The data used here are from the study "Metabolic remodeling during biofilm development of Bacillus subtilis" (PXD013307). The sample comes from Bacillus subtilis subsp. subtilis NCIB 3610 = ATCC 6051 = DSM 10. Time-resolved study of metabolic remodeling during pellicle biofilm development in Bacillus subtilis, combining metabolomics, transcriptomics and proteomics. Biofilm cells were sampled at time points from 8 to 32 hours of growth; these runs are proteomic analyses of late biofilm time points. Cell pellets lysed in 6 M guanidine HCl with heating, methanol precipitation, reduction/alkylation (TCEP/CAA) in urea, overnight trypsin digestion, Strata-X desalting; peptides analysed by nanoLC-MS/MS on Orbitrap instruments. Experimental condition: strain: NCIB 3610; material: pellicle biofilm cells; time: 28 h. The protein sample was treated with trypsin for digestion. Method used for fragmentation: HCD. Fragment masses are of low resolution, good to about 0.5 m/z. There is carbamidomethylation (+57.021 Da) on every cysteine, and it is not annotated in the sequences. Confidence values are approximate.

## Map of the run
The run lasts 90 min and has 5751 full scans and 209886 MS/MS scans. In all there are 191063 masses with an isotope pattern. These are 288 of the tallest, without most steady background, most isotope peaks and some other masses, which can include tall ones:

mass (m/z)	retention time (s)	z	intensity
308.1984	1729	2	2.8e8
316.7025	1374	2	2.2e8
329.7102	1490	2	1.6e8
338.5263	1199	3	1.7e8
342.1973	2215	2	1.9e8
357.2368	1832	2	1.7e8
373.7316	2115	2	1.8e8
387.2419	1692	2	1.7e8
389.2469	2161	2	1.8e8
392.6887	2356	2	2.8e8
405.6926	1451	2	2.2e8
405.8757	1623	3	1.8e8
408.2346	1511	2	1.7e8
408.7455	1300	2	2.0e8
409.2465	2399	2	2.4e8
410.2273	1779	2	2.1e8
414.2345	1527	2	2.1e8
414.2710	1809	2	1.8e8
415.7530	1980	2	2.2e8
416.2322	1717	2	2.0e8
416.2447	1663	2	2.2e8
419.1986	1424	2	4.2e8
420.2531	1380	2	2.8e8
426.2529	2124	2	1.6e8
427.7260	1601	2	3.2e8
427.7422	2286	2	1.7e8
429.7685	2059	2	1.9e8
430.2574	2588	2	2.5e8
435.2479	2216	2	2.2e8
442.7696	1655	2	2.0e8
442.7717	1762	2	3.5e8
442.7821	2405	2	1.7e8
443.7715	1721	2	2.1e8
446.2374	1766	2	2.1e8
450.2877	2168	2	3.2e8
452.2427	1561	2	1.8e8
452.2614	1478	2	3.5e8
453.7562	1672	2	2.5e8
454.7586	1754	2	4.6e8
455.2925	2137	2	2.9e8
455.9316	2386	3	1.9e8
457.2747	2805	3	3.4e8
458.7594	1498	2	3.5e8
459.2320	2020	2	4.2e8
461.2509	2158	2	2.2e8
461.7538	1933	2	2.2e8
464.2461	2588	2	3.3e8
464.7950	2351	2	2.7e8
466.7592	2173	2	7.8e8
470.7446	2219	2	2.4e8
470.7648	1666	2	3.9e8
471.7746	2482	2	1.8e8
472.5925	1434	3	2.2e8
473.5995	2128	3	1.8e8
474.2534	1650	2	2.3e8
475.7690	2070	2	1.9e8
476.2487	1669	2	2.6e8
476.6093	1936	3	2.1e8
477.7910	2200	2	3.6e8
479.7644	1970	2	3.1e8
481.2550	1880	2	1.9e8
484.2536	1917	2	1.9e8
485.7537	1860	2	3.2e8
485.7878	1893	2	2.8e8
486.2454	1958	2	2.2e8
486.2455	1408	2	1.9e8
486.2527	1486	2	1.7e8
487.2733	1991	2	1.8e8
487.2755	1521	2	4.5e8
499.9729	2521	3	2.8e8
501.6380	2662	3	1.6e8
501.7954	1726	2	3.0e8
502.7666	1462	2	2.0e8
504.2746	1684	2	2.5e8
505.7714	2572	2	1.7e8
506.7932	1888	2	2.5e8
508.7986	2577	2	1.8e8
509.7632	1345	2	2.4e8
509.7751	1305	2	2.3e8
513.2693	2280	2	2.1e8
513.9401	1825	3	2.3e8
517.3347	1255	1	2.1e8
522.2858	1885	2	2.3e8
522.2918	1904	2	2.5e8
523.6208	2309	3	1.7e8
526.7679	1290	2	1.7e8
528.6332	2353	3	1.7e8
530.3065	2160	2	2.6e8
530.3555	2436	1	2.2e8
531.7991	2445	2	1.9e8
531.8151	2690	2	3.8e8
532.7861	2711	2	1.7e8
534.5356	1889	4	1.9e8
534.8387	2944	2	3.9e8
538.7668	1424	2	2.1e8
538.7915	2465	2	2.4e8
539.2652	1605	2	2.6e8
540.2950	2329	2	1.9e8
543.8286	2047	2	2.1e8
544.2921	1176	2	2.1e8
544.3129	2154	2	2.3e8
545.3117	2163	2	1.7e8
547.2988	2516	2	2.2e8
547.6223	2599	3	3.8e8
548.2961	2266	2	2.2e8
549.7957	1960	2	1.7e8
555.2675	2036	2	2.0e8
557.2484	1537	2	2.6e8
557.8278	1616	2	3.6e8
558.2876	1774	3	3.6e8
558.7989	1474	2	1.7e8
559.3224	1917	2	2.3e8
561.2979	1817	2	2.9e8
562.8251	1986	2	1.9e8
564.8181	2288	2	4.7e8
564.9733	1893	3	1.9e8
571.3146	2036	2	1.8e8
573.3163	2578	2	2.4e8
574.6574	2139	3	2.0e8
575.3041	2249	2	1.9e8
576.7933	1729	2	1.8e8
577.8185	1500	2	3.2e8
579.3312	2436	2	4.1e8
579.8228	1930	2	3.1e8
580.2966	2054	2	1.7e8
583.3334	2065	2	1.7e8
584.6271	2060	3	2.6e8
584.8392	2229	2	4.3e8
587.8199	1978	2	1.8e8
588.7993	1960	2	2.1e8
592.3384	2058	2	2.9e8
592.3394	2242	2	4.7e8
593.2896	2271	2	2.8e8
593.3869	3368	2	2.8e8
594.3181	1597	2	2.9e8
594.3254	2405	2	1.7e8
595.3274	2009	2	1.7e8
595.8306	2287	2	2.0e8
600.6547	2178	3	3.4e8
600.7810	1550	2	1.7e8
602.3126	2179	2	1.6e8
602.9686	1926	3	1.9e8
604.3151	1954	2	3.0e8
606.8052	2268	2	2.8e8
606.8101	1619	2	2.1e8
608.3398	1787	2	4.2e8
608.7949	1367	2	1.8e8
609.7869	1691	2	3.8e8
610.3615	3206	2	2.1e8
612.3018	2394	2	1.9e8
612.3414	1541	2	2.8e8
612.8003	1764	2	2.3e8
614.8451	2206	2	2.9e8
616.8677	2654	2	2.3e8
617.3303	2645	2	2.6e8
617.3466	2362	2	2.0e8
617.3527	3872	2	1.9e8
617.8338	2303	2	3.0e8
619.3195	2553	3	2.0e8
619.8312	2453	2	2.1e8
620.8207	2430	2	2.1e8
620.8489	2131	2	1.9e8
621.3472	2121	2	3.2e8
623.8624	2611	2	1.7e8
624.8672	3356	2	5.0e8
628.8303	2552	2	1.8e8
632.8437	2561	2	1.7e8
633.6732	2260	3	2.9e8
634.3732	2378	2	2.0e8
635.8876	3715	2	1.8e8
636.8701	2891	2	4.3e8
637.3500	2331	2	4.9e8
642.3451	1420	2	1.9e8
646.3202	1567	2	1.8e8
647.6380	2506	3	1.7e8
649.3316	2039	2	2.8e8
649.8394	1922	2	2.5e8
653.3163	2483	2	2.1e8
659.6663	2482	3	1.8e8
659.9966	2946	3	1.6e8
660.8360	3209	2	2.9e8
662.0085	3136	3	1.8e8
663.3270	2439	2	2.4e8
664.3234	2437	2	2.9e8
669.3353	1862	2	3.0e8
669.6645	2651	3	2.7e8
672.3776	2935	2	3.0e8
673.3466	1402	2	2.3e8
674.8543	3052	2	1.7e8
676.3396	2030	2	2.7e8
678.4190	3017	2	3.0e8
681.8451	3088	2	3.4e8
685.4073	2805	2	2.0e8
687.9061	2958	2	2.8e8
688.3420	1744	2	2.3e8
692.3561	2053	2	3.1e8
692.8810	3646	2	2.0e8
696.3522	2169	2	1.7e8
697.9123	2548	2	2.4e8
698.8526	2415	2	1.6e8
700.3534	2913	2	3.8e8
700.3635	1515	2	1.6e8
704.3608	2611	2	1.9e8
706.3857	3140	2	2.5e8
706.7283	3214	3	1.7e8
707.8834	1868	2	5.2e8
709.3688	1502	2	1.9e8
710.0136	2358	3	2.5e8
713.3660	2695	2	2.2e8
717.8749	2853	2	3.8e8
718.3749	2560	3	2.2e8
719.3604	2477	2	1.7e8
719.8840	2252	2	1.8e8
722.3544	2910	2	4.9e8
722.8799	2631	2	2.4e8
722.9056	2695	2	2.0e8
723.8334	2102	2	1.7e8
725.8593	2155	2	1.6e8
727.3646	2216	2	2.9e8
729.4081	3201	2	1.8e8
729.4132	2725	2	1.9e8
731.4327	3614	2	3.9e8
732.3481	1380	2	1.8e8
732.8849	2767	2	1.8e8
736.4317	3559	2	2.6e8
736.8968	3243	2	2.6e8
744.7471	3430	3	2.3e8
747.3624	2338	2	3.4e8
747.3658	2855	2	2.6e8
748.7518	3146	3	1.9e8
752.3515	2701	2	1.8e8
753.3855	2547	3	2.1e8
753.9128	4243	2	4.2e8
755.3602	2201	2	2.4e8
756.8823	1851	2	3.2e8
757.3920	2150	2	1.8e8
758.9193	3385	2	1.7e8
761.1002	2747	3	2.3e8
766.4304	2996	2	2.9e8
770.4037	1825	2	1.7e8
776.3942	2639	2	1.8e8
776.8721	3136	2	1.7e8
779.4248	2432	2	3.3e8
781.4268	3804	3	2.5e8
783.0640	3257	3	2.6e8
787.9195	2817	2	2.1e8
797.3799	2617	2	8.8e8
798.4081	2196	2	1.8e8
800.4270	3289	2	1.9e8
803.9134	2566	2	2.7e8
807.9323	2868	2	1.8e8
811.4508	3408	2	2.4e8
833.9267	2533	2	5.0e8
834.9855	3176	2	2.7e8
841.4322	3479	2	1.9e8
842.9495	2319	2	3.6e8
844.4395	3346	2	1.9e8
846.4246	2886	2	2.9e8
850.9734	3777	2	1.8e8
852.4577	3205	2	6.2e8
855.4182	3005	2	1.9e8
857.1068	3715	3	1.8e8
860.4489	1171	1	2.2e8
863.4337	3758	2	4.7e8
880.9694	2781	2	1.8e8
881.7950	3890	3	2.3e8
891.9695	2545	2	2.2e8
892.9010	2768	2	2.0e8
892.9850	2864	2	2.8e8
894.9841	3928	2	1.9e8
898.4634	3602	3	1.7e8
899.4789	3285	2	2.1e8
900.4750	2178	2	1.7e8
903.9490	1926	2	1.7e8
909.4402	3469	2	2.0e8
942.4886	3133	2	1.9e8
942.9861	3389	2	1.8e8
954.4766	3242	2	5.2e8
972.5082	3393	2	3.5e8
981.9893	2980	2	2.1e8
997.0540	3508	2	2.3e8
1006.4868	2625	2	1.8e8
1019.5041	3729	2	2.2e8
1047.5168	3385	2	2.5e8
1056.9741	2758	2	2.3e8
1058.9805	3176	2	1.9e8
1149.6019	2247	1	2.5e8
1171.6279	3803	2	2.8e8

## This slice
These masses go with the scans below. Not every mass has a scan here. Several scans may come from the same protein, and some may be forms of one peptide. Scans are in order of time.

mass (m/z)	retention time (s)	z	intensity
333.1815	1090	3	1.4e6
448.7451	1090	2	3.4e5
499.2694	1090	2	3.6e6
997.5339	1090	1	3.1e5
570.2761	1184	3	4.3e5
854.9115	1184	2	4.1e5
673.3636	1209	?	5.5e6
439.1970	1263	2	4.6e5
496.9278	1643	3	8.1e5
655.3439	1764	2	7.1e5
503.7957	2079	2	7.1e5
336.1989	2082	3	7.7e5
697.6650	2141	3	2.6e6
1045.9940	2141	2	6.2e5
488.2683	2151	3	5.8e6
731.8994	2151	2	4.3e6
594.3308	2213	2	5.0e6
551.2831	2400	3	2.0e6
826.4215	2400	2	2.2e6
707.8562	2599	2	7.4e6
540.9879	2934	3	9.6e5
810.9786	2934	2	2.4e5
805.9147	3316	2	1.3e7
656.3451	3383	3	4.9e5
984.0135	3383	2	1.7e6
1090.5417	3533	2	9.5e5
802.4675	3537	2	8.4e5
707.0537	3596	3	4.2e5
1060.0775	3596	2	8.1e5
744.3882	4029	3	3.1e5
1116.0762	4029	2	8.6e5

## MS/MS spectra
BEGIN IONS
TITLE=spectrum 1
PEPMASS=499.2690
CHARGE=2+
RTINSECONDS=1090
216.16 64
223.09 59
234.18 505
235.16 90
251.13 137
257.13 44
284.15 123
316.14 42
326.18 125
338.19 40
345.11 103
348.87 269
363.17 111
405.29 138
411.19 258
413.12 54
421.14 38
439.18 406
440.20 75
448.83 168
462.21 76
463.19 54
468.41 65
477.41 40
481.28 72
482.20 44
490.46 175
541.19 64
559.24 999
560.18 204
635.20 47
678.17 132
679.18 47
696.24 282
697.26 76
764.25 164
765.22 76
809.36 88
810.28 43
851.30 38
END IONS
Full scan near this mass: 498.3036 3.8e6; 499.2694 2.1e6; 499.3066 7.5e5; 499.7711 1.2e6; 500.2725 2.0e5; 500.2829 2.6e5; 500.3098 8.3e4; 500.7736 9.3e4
Identified fragments:
  234.18 y2 +SK
  363.17 y3 +E
  462.21 y4 +V
  559.24 y5 +P
  696.24 y6 +H
  348.87 y6++
  809.36 y7 +L
  405.29 y7++
  448.83 y8++ +S
  439.18 b4
  635.20 b6 +PV
  764.25 b7 +E
  851.30 b8 +S
  216.16 y2-H2O
  345.11 y3-H2O
  541.19 y5-H2O
  284.15 b3-H2O
  421.14 b4-H2O
  411.19 a4
  490.46 p-H2O++
  440.20 b4 M+1
  560.18 y5 M+1
  697.26 y6 M+1
  765.22 b7 M+1
  810.28 y7 M+1
Suggested sequence: TSLHPVESK
Chance of being right: 0.99
Alternative assignments: nothing close
Source protein: Uncharacterized protein YwrF (ywrF, O05220)

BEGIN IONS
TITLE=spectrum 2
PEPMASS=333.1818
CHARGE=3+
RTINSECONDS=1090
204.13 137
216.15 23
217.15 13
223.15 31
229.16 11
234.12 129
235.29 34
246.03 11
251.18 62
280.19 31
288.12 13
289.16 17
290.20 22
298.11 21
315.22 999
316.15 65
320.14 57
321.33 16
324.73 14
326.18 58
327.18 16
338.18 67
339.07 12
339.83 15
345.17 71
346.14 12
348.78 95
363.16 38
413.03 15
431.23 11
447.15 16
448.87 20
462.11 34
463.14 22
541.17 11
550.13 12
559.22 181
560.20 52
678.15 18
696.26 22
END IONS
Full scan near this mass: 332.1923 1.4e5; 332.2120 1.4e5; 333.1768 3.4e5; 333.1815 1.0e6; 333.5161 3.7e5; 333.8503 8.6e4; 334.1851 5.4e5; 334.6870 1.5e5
Same neutral mass as scan 1, at another charge and at about the same time. Shared peaks include scan 1's y2, y3, y4, y5, y6 and y6++.
Identified fragments:
  234.12 y2 +SK
  363.16 y3 +E
  462.11 y4 +V
  559.22 y5 +P
  280.19 y5++
  696.26 y6 +H
  348.78 y6++
  216.15 y2-H2O
  345.17 y3-H2O
  560.20 y5 M+1
Suggested sequence: TSLHPVESK
Chance of being right: 0.99
Alternative assignments: nothing close
Source protein: Uncharacterized protein YwrF (ywrF, O05220)

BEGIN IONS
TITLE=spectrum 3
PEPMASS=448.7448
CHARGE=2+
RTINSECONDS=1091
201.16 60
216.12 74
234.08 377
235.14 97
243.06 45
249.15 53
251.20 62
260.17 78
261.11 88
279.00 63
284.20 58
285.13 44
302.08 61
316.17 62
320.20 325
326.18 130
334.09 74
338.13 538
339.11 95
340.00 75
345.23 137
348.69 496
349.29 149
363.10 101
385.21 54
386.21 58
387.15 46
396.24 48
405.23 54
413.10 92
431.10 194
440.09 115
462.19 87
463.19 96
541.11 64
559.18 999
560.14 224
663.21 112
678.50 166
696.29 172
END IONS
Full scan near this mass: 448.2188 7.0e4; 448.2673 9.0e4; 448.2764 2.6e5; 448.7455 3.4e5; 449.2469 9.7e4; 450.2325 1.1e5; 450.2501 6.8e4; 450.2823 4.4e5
Against scan 1, this peptide measures about 101.05 Da lighter. The two peak together, so the shorter may have broken off the longer in the ion source. Shared peaks include scan 1's y2, y3, y4, y5, y6, y6++ and y7++. Moved by the same mass: that scan's b4 to 338.13 (b3 here), b7 to 663.21 (b6 here).
Identified fragments:
  234.08 y2 +SK
  363.10 y3 +E
  462.19 y4 +V
  559.18 y5 +P
  696.29 y6 +H
  348.69 y6++
  405.23 y7++ +L
  201.16 b2 +SL
  338.13 b3 +H
  663.21 b6 +PVE
  216.12 y2-H2O
  320.20 b3-H2O
  560.14 y5 M+1
Suggested sequence: SLHPVESK
Chance of being right: 0.99
Alternative assignments: nothing close
Source protein: Uncharacterized protein YwrF (ywrF, O05220)

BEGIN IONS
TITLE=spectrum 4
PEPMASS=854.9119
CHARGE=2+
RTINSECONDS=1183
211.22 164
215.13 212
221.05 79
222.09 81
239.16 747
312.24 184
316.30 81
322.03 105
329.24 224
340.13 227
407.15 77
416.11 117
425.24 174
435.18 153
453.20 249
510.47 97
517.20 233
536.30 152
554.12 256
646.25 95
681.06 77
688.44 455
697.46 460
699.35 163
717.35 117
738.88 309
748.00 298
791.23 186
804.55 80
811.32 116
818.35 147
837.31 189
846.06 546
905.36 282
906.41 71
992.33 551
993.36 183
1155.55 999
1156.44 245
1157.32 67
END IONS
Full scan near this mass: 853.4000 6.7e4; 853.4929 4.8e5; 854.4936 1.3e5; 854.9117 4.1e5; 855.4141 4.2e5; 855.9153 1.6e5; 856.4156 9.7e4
Identified fragments:
  329.24 y3 +PGR
  416.11 y4 +S
  517.20 y5 +T
  646.25 y6 +E
  818.35 y8 +TA
  905.36 y9 +S
  992.33 y10 +S
  1155.55 y11 +Y
  697.46 y13++ +HT
  748.00 y14++ +T
  215.13 b2 +TI
  316.30 b3 +T
  453.20 b4 +H
  554.12 b5 +T
  312.24 y3-NH3
  688.44 y13-H2O++
  435.18 b4-H2O
  536.30 b5-H2O
  425.24 a4
  699.35 b6-H2O or y7-H2O
  717.35 y7 or b6
  846.06 p-H2O++
  906.41 y9 M+1
  993.36 y10 M+1
  1156.44 y11 M+1
Suggested sequence: TITHTYSSTAETSPGR
Chance of being right: 0.99
Alternative assignments: nothing close
Source protein: Uncharacterized acyl--CoA ligase YhfT (yhfT, O07619)

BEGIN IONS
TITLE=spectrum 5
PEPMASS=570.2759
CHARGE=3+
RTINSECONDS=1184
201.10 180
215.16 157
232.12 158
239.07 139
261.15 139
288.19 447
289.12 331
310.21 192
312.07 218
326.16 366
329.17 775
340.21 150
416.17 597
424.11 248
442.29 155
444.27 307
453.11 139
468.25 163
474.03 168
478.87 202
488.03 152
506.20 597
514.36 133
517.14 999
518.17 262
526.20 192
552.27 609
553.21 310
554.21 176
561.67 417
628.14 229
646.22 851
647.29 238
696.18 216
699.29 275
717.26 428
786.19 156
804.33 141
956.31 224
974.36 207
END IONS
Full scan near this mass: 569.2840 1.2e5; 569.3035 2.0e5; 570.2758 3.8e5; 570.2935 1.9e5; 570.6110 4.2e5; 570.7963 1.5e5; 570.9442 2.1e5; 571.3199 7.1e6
The same neutral mass as scan 4, in a different charge state and at about the same time. Shared peaks include scan 4's y3, y4, y5 and y6.
Identified fragments:
  232.12 y2 +GR
  329.17 y3 +P
  416.17 y4 +S
  517.14 y5 +T
  646.22 y6 +E
  312.07 y3-NH3
  288.19 a3
  526.20 a5
  453.11 b4 or y9++
  699.29 b6-H2O or y7-H2O
  717.26 y7 or b6
  804.33 b7 or y15++
  974.36 b9-H2O or y10-H2O
  518.17 y5 M+1
Suggested sequence: TITHTYSSTAETSPGR
Chance of being right: 0.99
Alternative assignments: nothing close
Source protein: Uncharacterized acyl--CoA ligase YhfT (yhfT, O07619)

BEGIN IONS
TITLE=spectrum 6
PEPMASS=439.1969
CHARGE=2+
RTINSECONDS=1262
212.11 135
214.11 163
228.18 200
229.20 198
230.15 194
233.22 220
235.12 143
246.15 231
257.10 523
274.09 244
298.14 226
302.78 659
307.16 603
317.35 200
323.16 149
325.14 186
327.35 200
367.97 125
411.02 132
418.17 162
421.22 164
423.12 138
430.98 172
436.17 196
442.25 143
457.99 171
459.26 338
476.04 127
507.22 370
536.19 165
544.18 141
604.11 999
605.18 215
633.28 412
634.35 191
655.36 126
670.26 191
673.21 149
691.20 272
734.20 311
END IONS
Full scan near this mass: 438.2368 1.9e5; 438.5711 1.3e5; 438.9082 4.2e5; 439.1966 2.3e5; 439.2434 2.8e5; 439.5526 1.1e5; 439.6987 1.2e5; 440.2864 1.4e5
Identified fragments:
  307.16 y2 +CK
  436.17 y3 +E
  507.22 y4 +A
  604.11 y5 +P
  302.78 y5++
  691.20 y6 +S
  274.09 b2 +WS
  442.25 b4 +PA
  418.17 y3-H2O
  246.15 a2
  605.18 y5 M+1
Suggested sequence: WSPAECK
Chance of being right: 0.99
Alternative assignments: nothing close
Source protein: Uncharacterized acyl--CoA ligase YhfT (yhfT, O07619)

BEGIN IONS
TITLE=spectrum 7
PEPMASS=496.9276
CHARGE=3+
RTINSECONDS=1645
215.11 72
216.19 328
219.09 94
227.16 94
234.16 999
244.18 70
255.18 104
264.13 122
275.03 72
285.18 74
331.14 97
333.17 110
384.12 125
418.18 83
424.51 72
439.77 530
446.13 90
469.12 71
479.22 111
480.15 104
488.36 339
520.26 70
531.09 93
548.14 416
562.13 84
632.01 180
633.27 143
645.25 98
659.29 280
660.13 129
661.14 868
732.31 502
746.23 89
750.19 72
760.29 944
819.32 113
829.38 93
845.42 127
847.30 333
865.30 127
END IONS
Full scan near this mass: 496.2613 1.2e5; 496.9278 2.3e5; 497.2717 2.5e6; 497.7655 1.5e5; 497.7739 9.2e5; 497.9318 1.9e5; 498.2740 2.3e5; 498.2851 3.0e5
Identified fragments:
  275.03 y2 +KK
  562.13 y5 +AES
  659.29 y6 +P
  845.42 y7 +W
  632.01 y12++
  227.16 b2 +II
  660.13 y6 M+1
Suggested sequence: IISSGADWPAESKK
Chance of being right: 0.90
Alternative assignments: nothing close
Source protein: Uncharacterized acyl--CoA ligase YhfT (yhfT, O07619)

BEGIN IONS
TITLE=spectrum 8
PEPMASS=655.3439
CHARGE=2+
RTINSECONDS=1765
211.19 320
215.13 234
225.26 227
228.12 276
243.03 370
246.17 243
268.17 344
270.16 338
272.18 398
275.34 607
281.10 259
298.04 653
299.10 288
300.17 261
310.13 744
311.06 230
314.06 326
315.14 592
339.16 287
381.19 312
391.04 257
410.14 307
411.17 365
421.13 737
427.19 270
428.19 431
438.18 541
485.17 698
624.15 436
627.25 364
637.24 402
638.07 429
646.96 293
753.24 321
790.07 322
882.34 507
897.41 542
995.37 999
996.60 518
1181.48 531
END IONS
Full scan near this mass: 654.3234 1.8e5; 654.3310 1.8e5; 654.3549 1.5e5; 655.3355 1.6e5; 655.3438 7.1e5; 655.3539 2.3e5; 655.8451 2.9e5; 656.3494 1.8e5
Identified fragments:
  310.13 y2 +YK
  438.18 y3 +Q
  624.15 y5 +SV
  753.24 y6 +E
  882.34 y7 +E
  995.37 y8 +L
  1181.48 y9 +W
  315.14 b2 +KW
  428.19 b3 +L
  298.04 b2-NH3
  410.14 b3-H2O
  411.17 b3-NH3
Suggested sequence: KWLEESVQYK
Chance of being right: 0.99
Alternative assignments: nothing close
Source protein: Uncharacterized acyl--CoA ligase YhfT (yhfT, O07619)

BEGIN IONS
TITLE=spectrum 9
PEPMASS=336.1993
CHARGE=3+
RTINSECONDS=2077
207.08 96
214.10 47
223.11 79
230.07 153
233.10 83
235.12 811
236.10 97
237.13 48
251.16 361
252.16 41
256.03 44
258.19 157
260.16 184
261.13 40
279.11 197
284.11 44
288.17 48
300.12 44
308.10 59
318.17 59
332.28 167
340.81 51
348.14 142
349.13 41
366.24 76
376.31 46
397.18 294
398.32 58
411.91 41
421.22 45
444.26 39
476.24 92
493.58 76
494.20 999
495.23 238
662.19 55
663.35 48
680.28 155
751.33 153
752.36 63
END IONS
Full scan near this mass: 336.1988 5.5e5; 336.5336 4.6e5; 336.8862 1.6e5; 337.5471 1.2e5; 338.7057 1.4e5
Identified fragments:
  260.16 y2 +LK
  397.18 y3 +H
  494.20 y4 +P
  680.28 y5 +W
  340.81 y5++
  751.33 y6 +A
  376.31 y6++
  251.16 y6+++
  256.03 b3 +LAA
  398.32 y3 M+1
  752.36 y6 M+1
Suggested sequence: LAAAWPHLK
Chance of being right: 0.99
Alternative assignments: nothing close
Source protein: Uncharacterized acyl--CoA ligase YhfT (yhfT, O07619)

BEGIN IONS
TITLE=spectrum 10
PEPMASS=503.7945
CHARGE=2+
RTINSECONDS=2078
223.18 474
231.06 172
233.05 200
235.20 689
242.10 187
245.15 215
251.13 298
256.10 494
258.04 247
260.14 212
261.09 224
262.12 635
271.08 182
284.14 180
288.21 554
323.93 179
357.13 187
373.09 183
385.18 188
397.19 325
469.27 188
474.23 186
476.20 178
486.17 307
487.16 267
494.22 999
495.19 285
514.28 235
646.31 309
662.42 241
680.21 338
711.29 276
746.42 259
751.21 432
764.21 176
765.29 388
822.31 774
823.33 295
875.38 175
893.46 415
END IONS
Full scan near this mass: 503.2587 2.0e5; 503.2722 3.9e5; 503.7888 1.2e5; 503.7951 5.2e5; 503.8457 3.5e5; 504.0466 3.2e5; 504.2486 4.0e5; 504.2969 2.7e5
The same neutral mass as scan 9, in a different charge state and at about the same time. Recurring here: scan 9's b3, y2, y3, y4, y5 and y6.
Identified fragments:
  260.14 y2 +LK
  397.19 y3 +H
  494.22 y4 +P
  680.21 y5 +W
  751.21 y6 +A
  822.31 y7 +A
  893.46 y8 +A
  256.10 b3 +LAA
  242.10 y2-H2O
  476.20 y4-H2O
  875.38 y8-H2O
  823.33 y7 M+1
Suggested sequence: LAAAWPHLK
Chance of being right: 0.99
Alternative assignments: nothing close
Source protein: Uncharacterized acyl--CoA ligase YhfT (yhfT, O07619)

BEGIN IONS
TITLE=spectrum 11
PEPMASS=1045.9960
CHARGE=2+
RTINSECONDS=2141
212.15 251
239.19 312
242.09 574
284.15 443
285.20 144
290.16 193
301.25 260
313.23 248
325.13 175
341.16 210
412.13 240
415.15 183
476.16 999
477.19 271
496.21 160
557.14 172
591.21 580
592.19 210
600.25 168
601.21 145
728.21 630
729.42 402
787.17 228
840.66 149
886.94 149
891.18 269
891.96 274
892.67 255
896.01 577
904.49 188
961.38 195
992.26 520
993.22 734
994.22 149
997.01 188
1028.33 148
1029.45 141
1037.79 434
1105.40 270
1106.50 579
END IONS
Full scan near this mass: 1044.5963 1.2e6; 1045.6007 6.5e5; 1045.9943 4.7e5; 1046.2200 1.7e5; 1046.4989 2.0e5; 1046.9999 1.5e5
Identified fragments:
  290.16 y2 +DR
  476.16 y3 +W
  591.21 y4 +D
  728.21 y5 +H
  891.18 y6 +Y
  992.26 y7 +T
  1105.40 y8 +I
  904.49 y14++
  961.38 y15++ +I
  284.15 b3 +VAI
  412.13 b4 +Q
  496.21 b5-NH3
  1037.79 p-NH3++
  477.19 y3 M+1
  592.19 y4 M+1
Suggested sequence: VAIQTESEQITYHDWDR
Chance of being right: 0.99
Alternative assignments: nothing close
Source protein: Uncharacterized acyl--CoA ligase YhfT (yhfT, O07619)

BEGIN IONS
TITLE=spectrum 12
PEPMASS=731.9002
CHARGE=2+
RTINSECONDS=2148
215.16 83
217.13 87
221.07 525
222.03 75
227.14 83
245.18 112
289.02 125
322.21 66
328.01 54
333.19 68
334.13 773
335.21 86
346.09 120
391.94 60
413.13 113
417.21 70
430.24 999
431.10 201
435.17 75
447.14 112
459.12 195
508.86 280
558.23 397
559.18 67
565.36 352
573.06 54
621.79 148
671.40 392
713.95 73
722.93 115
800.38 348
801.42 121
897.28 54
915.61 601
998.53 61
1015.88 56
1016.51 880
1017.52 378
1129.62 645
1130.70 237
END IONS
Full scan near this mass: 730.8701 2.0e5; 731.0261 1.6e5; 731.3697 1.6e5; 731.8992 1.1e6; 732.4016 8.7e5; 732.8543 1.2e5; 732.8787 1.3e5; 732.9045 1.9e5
Identified fragments:
  333.19 y3 +ASR
  430.24 y4 +P
  558.23 y5 +K
  671.40 y6 +L
  800.38 y7 +E
  915.61 y8 +D
  1016.51 y9 +T
  508.86 y9++
  1129.62 y10 +L
  565.36 y10++
  621.79 y11++ +I
  221.07 b2 +GY
  334.13 b3 +I
  447.14 b4 +L
  245.18 y2-NH3
  413.13 y4-NH3
  391.94 y7-H2O++
  998.53 y9-H2O
  722.93 p-H2O++
  431.10 y4 M+1
  559.18 y5 M+1
  801.42 y7 M+1
  1017.52 y9 M+1
  1130.70 y10 M+1
Suggested sequence: GYILTDELKPASR
Chance of being right: 0.99
Alternative assignments: nothing close
Source protein: Uncharacterized protein YwrF (ywrF, O05220)

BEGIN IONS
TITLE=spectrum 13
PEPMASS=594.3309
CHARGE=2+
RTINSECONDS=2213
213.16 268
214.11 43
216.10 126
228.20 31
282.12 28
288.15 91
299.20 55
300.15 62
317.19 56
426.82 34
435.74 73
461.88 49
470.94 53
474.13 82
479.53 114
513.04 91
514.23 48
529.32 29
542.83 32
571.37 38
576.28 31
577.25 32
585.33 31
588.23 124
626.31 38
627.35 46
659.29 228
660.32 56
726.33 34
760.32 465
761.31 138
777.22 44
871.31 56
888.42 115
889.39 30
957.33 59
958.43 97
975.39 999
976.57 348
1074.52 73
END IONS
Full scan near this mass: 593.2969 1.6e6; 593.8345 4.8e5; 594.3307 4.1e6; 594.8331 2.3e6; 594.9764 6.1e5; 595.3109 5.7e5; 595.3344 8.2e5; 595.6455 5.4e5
Identified fragments:
  288.15 y2 +LR
  474.13 y3 +W
  588.23 y4 +N
  659.29 y5 +A
  760.32 y6 +T
  888.42 y7 +Q
  975.39 y8 +S
  1074.52 y9 +V
  213.16 b2 +LV
  300.15 b3 +S
  529.32 b5 +QT
  871.31 y7-NH3
  957.33 y8-H2O
  958.43 y8-NH3
  282.12 b3-H2O
  585.33 p-H2O++
  660.32 y5 M+1
  761.31 y6 M+1
  889.39 y7 M+1
  976.57 y8 M+1
Suggested sequence: LVSQTANWLR
Chance of being right: 0.99
Alternative assignments: nothing close
Source protein: Uncharacterized acyl--CoA ligase YhfT (yhfT, O07619)

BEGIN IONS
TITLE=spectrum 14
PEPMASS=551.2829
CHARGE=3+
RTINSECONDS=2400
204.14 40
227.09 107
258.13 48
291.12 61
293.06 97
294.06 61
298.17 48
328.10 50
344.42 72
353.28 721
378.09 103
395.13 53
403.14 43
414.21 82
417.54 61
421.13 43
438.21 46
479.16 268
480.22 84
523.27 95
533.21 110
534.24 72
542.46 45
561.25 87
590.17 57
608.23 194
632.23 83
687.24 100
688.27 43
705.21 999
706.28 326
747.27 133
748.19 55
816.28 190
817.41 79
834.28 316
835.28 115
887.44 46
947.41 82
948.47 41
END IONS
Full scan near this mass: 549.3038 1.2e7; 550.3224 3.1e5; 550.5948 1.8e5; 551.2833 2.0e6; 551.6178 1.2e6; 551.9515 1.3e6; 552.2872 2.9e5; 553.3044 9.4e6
Identified fragments:
  204.14 y2 +GK
  291.12 y3 +S
  378.09 y4 +S
  479.16 y5 +T
  608.23 y6 +E
  705.21 y7 +P
  353.28 y7++
  414.21 b3 +KWV
  561.25 b4 +F
  632.23 b5 +A
  747.27 b6 +D
  834.28 b7 +S
  417.54 b7++
  947.41 b8 +L
  523.27 b9++ +P
  590.17 y6-H2O
  687.24 y7-H2O
  887.44 y9-H2O
  298.17 b2-NH3
  816.28 b7-H2O
  533.21 a4
  480.22 y5 M+1
  706.28 y7 M+1
  748.19 b6 M+1
  817.41 b7-H2O M+1
  835.28 b7 M+1
  948.47 b8 M+1
Suggested sequence: KWVFADSLPETSSGK
Chance of being right: 0.99
Alternative assignments: nothing close
Source protein: Uncharacterized acyl--CoA ligase YhfT (yhfT, O07619)

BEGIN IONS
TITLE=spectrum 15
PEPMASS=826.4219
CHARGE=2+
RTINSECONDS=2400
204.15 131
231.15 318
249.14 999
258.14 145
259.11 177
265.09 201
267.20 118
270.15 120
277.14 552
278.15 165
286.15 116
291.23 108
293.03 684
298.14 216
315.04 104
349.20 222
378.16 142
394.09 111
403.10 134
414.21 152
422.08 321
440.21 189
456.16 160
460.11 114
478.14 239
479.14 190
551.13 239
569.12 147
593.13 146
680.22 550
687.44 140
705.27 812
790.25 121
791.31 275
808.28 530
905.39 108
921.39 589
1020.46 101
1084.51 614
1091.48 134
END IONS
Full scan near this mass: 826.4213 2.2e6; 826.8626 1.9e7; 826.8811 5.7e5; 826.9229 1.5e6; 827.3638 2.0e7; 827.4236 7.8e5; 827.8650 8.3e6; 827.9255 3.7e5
Same neutral mass as scan 14, at another charge and at about the same time. The peaks in common include that scan's b3, y2, y3, y4 and y7.
Identified fragments:
  204.15 y2 +GK
  291.23 y3 +S
  378.16 y4 +S
  705.27 y7 +PET
  905.39 y9 +SL
  1020.46 y10 +D
  1091.48 y11 +A
  315.04 b2 +KW
  414.21 b3 +V
  298.14 b2-NH3
Suggested sequence: KWVFADSLPETSSGK
Chance of being right: 0.99
Alternative assignments: nothing close
Source protein: Uncharacterized acyl--CoA ligase YhfT (yhfT, O07619)

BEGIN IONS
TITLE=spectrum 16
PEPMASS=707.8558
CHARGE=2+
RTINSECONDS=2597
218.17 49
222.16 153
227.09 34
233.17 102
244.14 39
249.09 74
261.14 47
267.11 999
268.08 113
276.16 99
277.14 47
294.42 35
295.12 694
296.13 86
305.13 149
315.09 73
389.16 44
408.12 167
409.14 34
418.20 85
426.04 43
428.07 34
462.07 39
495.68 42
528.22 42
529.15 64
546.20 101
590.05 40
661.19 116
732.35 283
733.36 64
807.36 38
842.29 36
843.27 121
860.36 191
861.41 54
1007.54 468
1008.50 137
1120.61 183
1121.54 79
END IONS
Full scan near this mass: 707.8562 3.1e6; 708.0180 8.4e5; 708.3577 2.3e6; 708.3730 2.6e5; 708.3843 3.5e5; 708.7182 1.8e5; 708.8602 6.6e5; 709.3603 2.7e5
Identified fragments:
  218.17 y2 +AK
  305.13 y3 +S
  418.20 y4 +L
  546.20 y5 +Q
  661.19 y6 +D
  732.35 y7 +A
  860.36 y8 +Q
  1007.54 y9 +F
  1120.61 y10 +I
  295.12 b2 +MY
  408.12 b3 +I
  528.22 y5-H2O
  529.15 y5-NH3
  842.29 y8-H2O
  843.27 y8-NH3
  267.11 a2
  409.14 b3 M+1
  733.36 y7 M+1
  861.41 y8 M+1
  1008.50 y9 M+1
  1121.54 y10 M+1
Suggested sequence: MYIFQADQLSAK
Chance of being right: 0.99
Alternative assignments: nothing close
Source protein: Uncharacterized protein YwrF (ywrF, O05220)

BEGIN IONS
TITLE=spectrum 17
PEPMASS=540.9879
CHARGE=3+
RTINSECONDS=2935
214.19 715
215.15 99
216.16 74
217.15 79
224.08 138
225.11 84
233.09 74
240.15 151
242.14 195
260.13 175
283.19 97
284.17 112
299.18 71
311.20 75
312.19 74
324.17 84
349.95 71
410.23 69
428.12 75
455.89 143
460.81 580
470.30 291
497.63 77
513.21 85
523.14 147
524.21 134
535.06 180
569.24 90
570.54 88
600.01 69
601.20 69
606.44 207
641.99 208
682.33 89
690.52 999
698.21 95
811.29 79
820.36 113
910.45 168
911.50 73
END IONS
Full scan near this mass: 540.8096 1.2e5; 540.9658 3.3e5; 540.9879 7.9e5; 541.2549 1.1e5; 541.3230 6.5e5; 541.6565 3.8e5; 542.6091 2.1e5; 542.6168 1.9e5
Identified fragments:
  260.13 y2 +LK
  470.30 y4 +PI
  569.24 y5 +V
  682.33 y6 +I
  606.44 y11++
  641.99 y12++ +A
  690.52 y13++ +P
  460.81 y13+++
  242.14 b2 +QI
  224.08 b2-H2O
  214.19 a2
  311.20 a3
  535.06 p-H2O+++
Suggested sequence: QIPAAFSSHIVPILK
Chance of being right: 0.99
Alternative assignments: nothing close
Source protein: Multidrug transporter protein MdtP (mdtP, O32182)

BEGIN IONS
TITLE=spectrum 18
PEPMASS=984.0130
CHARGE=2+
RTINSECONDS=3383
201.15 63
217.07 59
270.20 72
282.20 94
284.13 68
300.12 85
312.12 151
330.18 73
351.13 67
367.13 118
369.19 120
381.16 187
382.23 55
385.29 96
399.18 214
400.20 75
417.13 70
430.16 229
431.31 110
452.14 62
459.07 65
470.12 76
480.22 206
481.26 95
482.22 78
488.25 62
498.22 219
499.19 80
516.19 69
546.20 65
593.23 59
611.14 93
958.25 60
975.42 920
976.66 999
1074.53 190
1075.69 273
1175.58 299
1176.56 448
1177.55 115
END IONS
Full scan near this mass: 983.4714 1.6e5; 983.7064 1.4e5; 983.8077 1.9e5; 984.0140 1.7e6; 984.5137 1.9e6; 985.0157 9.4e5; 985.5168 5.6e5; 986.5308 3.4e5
Identified fragments:
  430.16 y4
  975.42 y9
  1074.53 y10 +V
  1175.58 y11 +T
  217.07 b2 +ES
  330.18 b3 +I
  417.13 b4 +S
  516.19 b5 +V
  312.12 b3-H2O
  399.18 b4-H2O
  498.22 b5-H2O
  611.14 b6-H2O
  400.20 b4-H2O M+1
  499.19 b5-H2O M+1
Suggested sequence: ESISVLYTVPTMTDALAR
Chance of being right: 0.90
Alternative assignments: nothing close
Source protein: Uncharacterized acyl--CoA ligase YhfT (yhfT, O07619)

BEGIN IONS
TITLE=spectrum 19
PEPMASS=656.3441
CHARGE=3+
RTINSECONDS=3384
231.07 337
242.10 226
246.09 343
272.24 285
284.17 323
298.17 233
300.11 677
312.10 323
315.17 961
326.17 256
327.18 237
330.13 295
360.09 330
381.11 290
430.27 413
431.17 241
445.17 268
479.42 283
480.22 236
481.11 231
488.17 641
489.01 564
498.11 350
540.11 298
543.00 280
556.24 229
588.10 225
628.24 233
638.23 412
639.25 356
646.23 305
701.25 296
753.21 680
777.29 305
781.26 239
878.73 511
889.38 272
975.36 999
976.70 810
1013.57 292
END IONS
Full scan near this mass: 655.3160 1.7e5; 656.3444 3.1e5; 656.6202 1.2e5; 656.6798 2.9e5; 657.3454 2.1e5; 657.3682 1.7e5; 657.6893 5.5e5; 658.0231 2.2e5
Same neutral mass as scan 18, at another charge and at about the same time. The peaks in common include scan 18's b3, y4 and y9.
Identified fragments:
  246.09 y2 +AR
  430.27 y4 +AL
  646.23 y6 +TD
  777.29 y7 +M
  975.36 y9 +PT
  488.17 y9++
  588.10 y11++ +TV
  330.13 b3 +ESI
  628.24 y6-H2O
  479.42 y9-H2O++
  312.10 b3-H2O
Suggested sequence: ESISVLYTVPTMTDALAR
Chance of being right: 0.90
Alternative assignments: nothing close
Source protein: Uncharacterized acyl--CoA ligase YhfT (yhfT, O07619)

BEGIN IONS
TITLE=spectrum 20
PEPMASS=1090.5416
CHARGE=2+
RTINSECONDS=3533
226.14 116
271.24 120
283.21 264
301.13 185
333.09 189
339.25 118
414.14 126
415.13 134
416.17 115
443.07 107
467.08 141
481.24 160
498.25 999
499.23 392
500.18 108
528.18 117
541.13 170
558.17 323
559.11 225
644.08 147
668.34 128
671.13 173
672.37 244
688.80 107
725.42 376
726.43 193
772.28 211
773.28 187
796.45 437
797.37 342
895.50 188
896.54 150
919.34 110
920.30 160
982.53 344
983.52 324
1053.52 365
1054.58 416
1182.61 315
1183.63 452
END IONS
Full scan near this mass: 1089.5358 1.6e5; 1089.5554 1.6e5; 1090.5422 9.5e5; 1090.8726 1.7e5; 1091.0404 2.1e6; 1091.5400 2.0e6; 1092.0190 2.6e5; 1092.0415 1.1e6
Identified fragments:
  772.28 y6
  919.34 y7 +F
  301.13 b3 +ENG
  644.08 b6 +MIV
  226.14 b2-H2O
  283.21 b3-H2O
  414.14 b4-H2O
  415.13 b4-NH3
  528.18 b5-NH3
Suggested sequence: ENGMIVYGGLNIFPEEIER
Chance of being right: 0.60
Alternative assignments: other - 0.40
Source protein: Uncharacterized acyl--CoA ligase YhfT (yhfT, O07619), if the peptide is right

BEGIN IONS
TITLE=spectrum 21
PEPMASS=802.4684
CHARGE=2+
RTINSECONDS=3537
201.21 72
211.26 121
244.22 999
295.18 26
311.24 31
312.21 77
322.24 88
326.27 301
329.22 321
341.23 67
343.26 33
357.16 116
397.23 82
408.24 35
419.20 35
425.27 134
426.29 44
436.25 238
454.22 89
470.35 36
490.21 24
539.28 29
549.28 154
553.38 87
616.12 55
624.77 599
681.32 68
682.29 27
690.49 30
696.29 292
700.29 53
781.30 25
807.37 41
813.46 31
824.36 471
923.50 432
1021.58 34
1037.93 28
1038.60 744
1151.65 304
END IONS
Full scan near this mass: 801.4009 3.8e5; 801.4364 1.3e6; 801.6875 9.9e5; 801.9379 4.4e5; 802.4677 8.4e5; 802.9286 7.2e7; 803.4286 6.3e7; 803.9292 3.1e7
Identified fragments:
  470.35 y4
  454.22 y8++
  690.49 y13++
  322.24 b3 +[Gln->pyro-Glu]-QIP
  681.32 b7-NH3
  436.25 a5
Suggested sequence: [Gln->pyro-Glu]-QIPAAFSSHIVPILK
Chance of being right: 0.60
Alternative assignments: AELRVYAVLYLHR isolated at M+1 - 0.05; other - 0.35
The fragments do not clearly separate these candidates.
Source protein: Multidrug transporter protein MdtP (mdtP, O32182), if the peptide is right

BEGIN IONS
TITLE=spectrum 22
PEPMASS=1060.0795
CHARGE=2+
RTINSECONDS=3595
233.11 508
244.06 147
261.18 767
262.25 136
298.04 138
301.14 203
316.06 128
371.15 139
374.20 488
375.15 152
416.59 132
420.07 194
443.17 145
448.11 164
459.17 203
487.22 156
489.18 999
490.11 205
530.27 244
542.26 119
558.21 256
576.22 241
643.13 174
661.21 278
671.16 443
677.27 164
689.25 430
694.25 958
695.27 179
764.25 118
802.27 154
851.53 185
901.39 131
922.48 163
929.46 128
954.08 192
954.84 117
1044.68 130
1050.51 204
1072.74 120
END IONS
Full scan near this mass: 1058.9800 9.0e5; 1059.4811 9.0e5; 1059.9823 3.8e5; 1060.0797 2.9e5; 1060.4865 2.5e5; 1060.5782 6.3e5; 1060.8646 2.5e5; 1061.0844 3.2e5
Identified fragments:
  459.17 y4
  530.27 y5 +A
  677.27 y6 +F
  764.25 y7 +S
  851.53 y8 +S
  922.48 y9 +A
  1050.51 y10 +Q
  954.08 y18++
  901.39 b8
  371.15 y3-NH3
  558.21 a5
Suggested sequence: LVPYLDSLPAQASSFAAQLK
Chance of being right: 0.90
Alternative assignments: nothing close
Source protein: Multidrug transporter protein MdtP (mdtP, O32182)

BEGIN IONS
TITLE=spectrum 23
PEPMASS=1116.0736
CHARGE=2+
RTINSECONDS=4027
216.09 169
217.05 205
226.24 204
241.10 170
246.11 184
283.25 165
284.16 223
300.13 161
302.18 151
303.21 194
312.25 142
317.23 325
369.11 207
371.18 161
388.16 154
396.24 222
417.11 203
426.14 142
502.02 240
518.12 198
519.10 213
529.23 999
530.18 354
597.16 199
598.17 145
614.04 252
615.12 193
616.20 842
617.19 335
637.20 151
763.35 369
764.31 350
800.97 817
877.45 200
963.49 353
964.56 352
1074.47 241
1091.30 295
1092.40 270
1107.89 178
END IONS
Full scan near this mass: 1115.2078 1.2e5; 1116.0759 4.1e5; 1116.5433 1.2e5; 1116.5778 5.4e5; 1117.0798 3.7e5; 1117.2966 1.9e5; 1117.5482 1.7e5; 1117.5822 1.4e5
Identified fragments:
  246.11 y2 +VK
  317.23 y3 +A
  529.23 y5 +PD
  616.20 y6 +S
  763.35 y7 +F
  963.49 y9 +SL
  302.18 b3 +GMI
  417.11 b4 +D
  518.12 b5 +T
  300.13 y3-NH3
  1074.47 y10-NH3
  284.16 b3-H2O
  530.18 y5 M+1
  617.19 y6 M+1
Suggested sequence: GMIDTNPQGLLQSLFSPDAVK
Chance of being right: 0.99
Alternative assignments: nothing close
Source protein: Multidrug transporter protein MdtP (mdtP, O32182)

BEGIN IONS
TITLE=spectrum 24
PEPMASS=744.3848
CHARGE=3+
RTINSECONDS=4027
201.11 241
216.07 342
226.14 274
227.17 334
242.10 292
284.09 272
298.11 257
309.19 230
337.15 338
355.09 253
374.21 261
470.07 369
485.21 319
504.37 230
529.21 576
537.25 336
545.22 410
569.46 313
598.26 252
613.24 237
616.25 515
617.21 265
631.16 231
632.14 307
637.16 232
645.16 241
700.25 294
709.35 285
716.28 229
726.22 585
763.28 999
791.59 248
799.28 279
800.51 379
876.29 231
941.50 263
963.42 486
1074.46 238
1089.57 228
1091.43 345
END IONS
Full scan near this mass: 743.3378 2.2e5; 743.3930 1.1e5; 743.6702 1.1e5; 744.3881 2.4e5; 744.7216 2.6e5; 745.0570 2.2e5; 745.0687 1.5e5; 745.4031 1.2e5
The same neutral mass as scan 23, at another charge and at about the same time. Recurring here: that scan's y5, y6, y7 and y9.
Identified fragments:
  529.21 y5
  616.25 y6 +S
  763.28 y7 +F
  876.29 y8 +L
  963.42 y9 +S
  1091.43 y10 +Q
  800.51 y15++
  632.14 b6
  598.26 y6-H2O
  1074.46 y10-NH3
  791.59 y15-H2O++
  284.09 b3-H2O
  799.28 b15-H2O++
  617.21 y6 M+1
Suggested sequence: GMIDTNPQGLLQSLFSPDAVK
Chance of being right: 0.90
Alternative assignments: nothing close
Source protein: Multidrug transporter protein MdtP (mdtP, O32182)

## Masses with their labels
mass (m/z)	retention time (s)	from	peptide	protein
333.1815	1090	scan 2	TSLHPVESK	ywrF
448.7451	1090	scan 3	SLHPVESK	ywrF
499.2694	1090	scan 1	TSLHPVESK	ywrF
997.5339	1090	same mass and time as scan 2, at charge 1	TSLHPVESK	ywrF
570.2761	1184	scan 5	TITHTYSSTAETSPGR	yhfT
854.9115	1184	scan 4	TITHTYSSTAETSPGR	yhfT
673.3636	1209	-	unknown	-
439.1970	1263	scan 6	WSPAECK	yhfT
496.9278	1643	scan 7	IISSGADWPAESKK	yhfT
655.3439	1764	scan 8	KWLEESVQYK	yhfT
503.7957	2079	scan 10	LAAAWPHLK	yhfT
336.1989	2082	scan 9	LAAAWPHLK	yhfT
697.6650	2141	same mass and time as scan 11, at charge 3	VAIQTESEQITYHDWDR	yhfT
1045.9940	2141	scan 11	VAIQTESEQITYHDWDR	yhfT
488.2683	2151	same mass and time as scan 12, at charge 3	GYILTDELKPASR	ywrF
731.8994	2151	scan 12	GYILTDELKPASR	ywrF
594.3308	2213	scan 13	LVSQTANWLR	yhfT
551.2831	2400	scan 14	KWVFADSLPETSSGK	yhfT
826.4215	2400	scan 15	KWVFADSLPETSSGK	yhfT
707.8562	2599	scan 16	MYIFQADQLSAK	ywrF
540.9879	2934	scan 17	QIPAAFSSHIVPILK	mdtP
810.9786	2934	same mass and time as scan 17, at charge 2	QIPAAFSSHIVPILK	mdtP
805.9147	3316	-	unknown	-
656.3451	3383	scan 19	ESISVLYTVPTMTDALAR	yhfT
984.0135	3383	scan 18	ESISVLYTVPTMTDALAR	yhfT
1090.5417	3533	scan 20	ENGMIVYGGLNIFPEEIER (uncertain)	yhfT, if the peptide is right
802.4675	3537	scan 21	[Gln->pyro-Glu]-QIPAAFSSHIVPILK (uncertain)	mdtP, if the peptide is right
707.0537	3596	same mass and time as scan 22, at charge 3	LVPYLDSLPAQASSFAAQLK	mdtP
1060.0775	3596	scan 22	LVPYLDSLPAQASSFAAQLK	mdtP
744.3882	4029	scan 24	GMIDTNPQGLLQSLFSPDAVK	mdtP
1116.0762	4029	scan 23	GMIDTNPQGLLQSLFSPDAVK	mdtP

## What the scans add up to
- Scans 1, 2, 3, 12 and 16: 4 peptides of Uncharacterized protein YwrF (ywrF, O05220). These scans cover residues 1-12, 111-119 and 174-186 of its 205 residues.
- Scans 4, 5, 6, 7, 8, 9, 10, 11, 13, 14, 15, 18 and 19: 9 peptides of Uncharacterized acyl--CoA ligase YhfT (yhfT, O07619). These scans cover residues 2-44, 84-90, 229-246, 257-270, 272-280, 448-462 and 470-479 of its 479 residues. Scan 20 may belong here too.
- Scans 17, 22, 23 and 24: 3 peptides of Multidrug transporter protein MdtP (mdtP, O32182). These scans cover residues 430-485 of its 541 residues. Scan 21 may belong here too.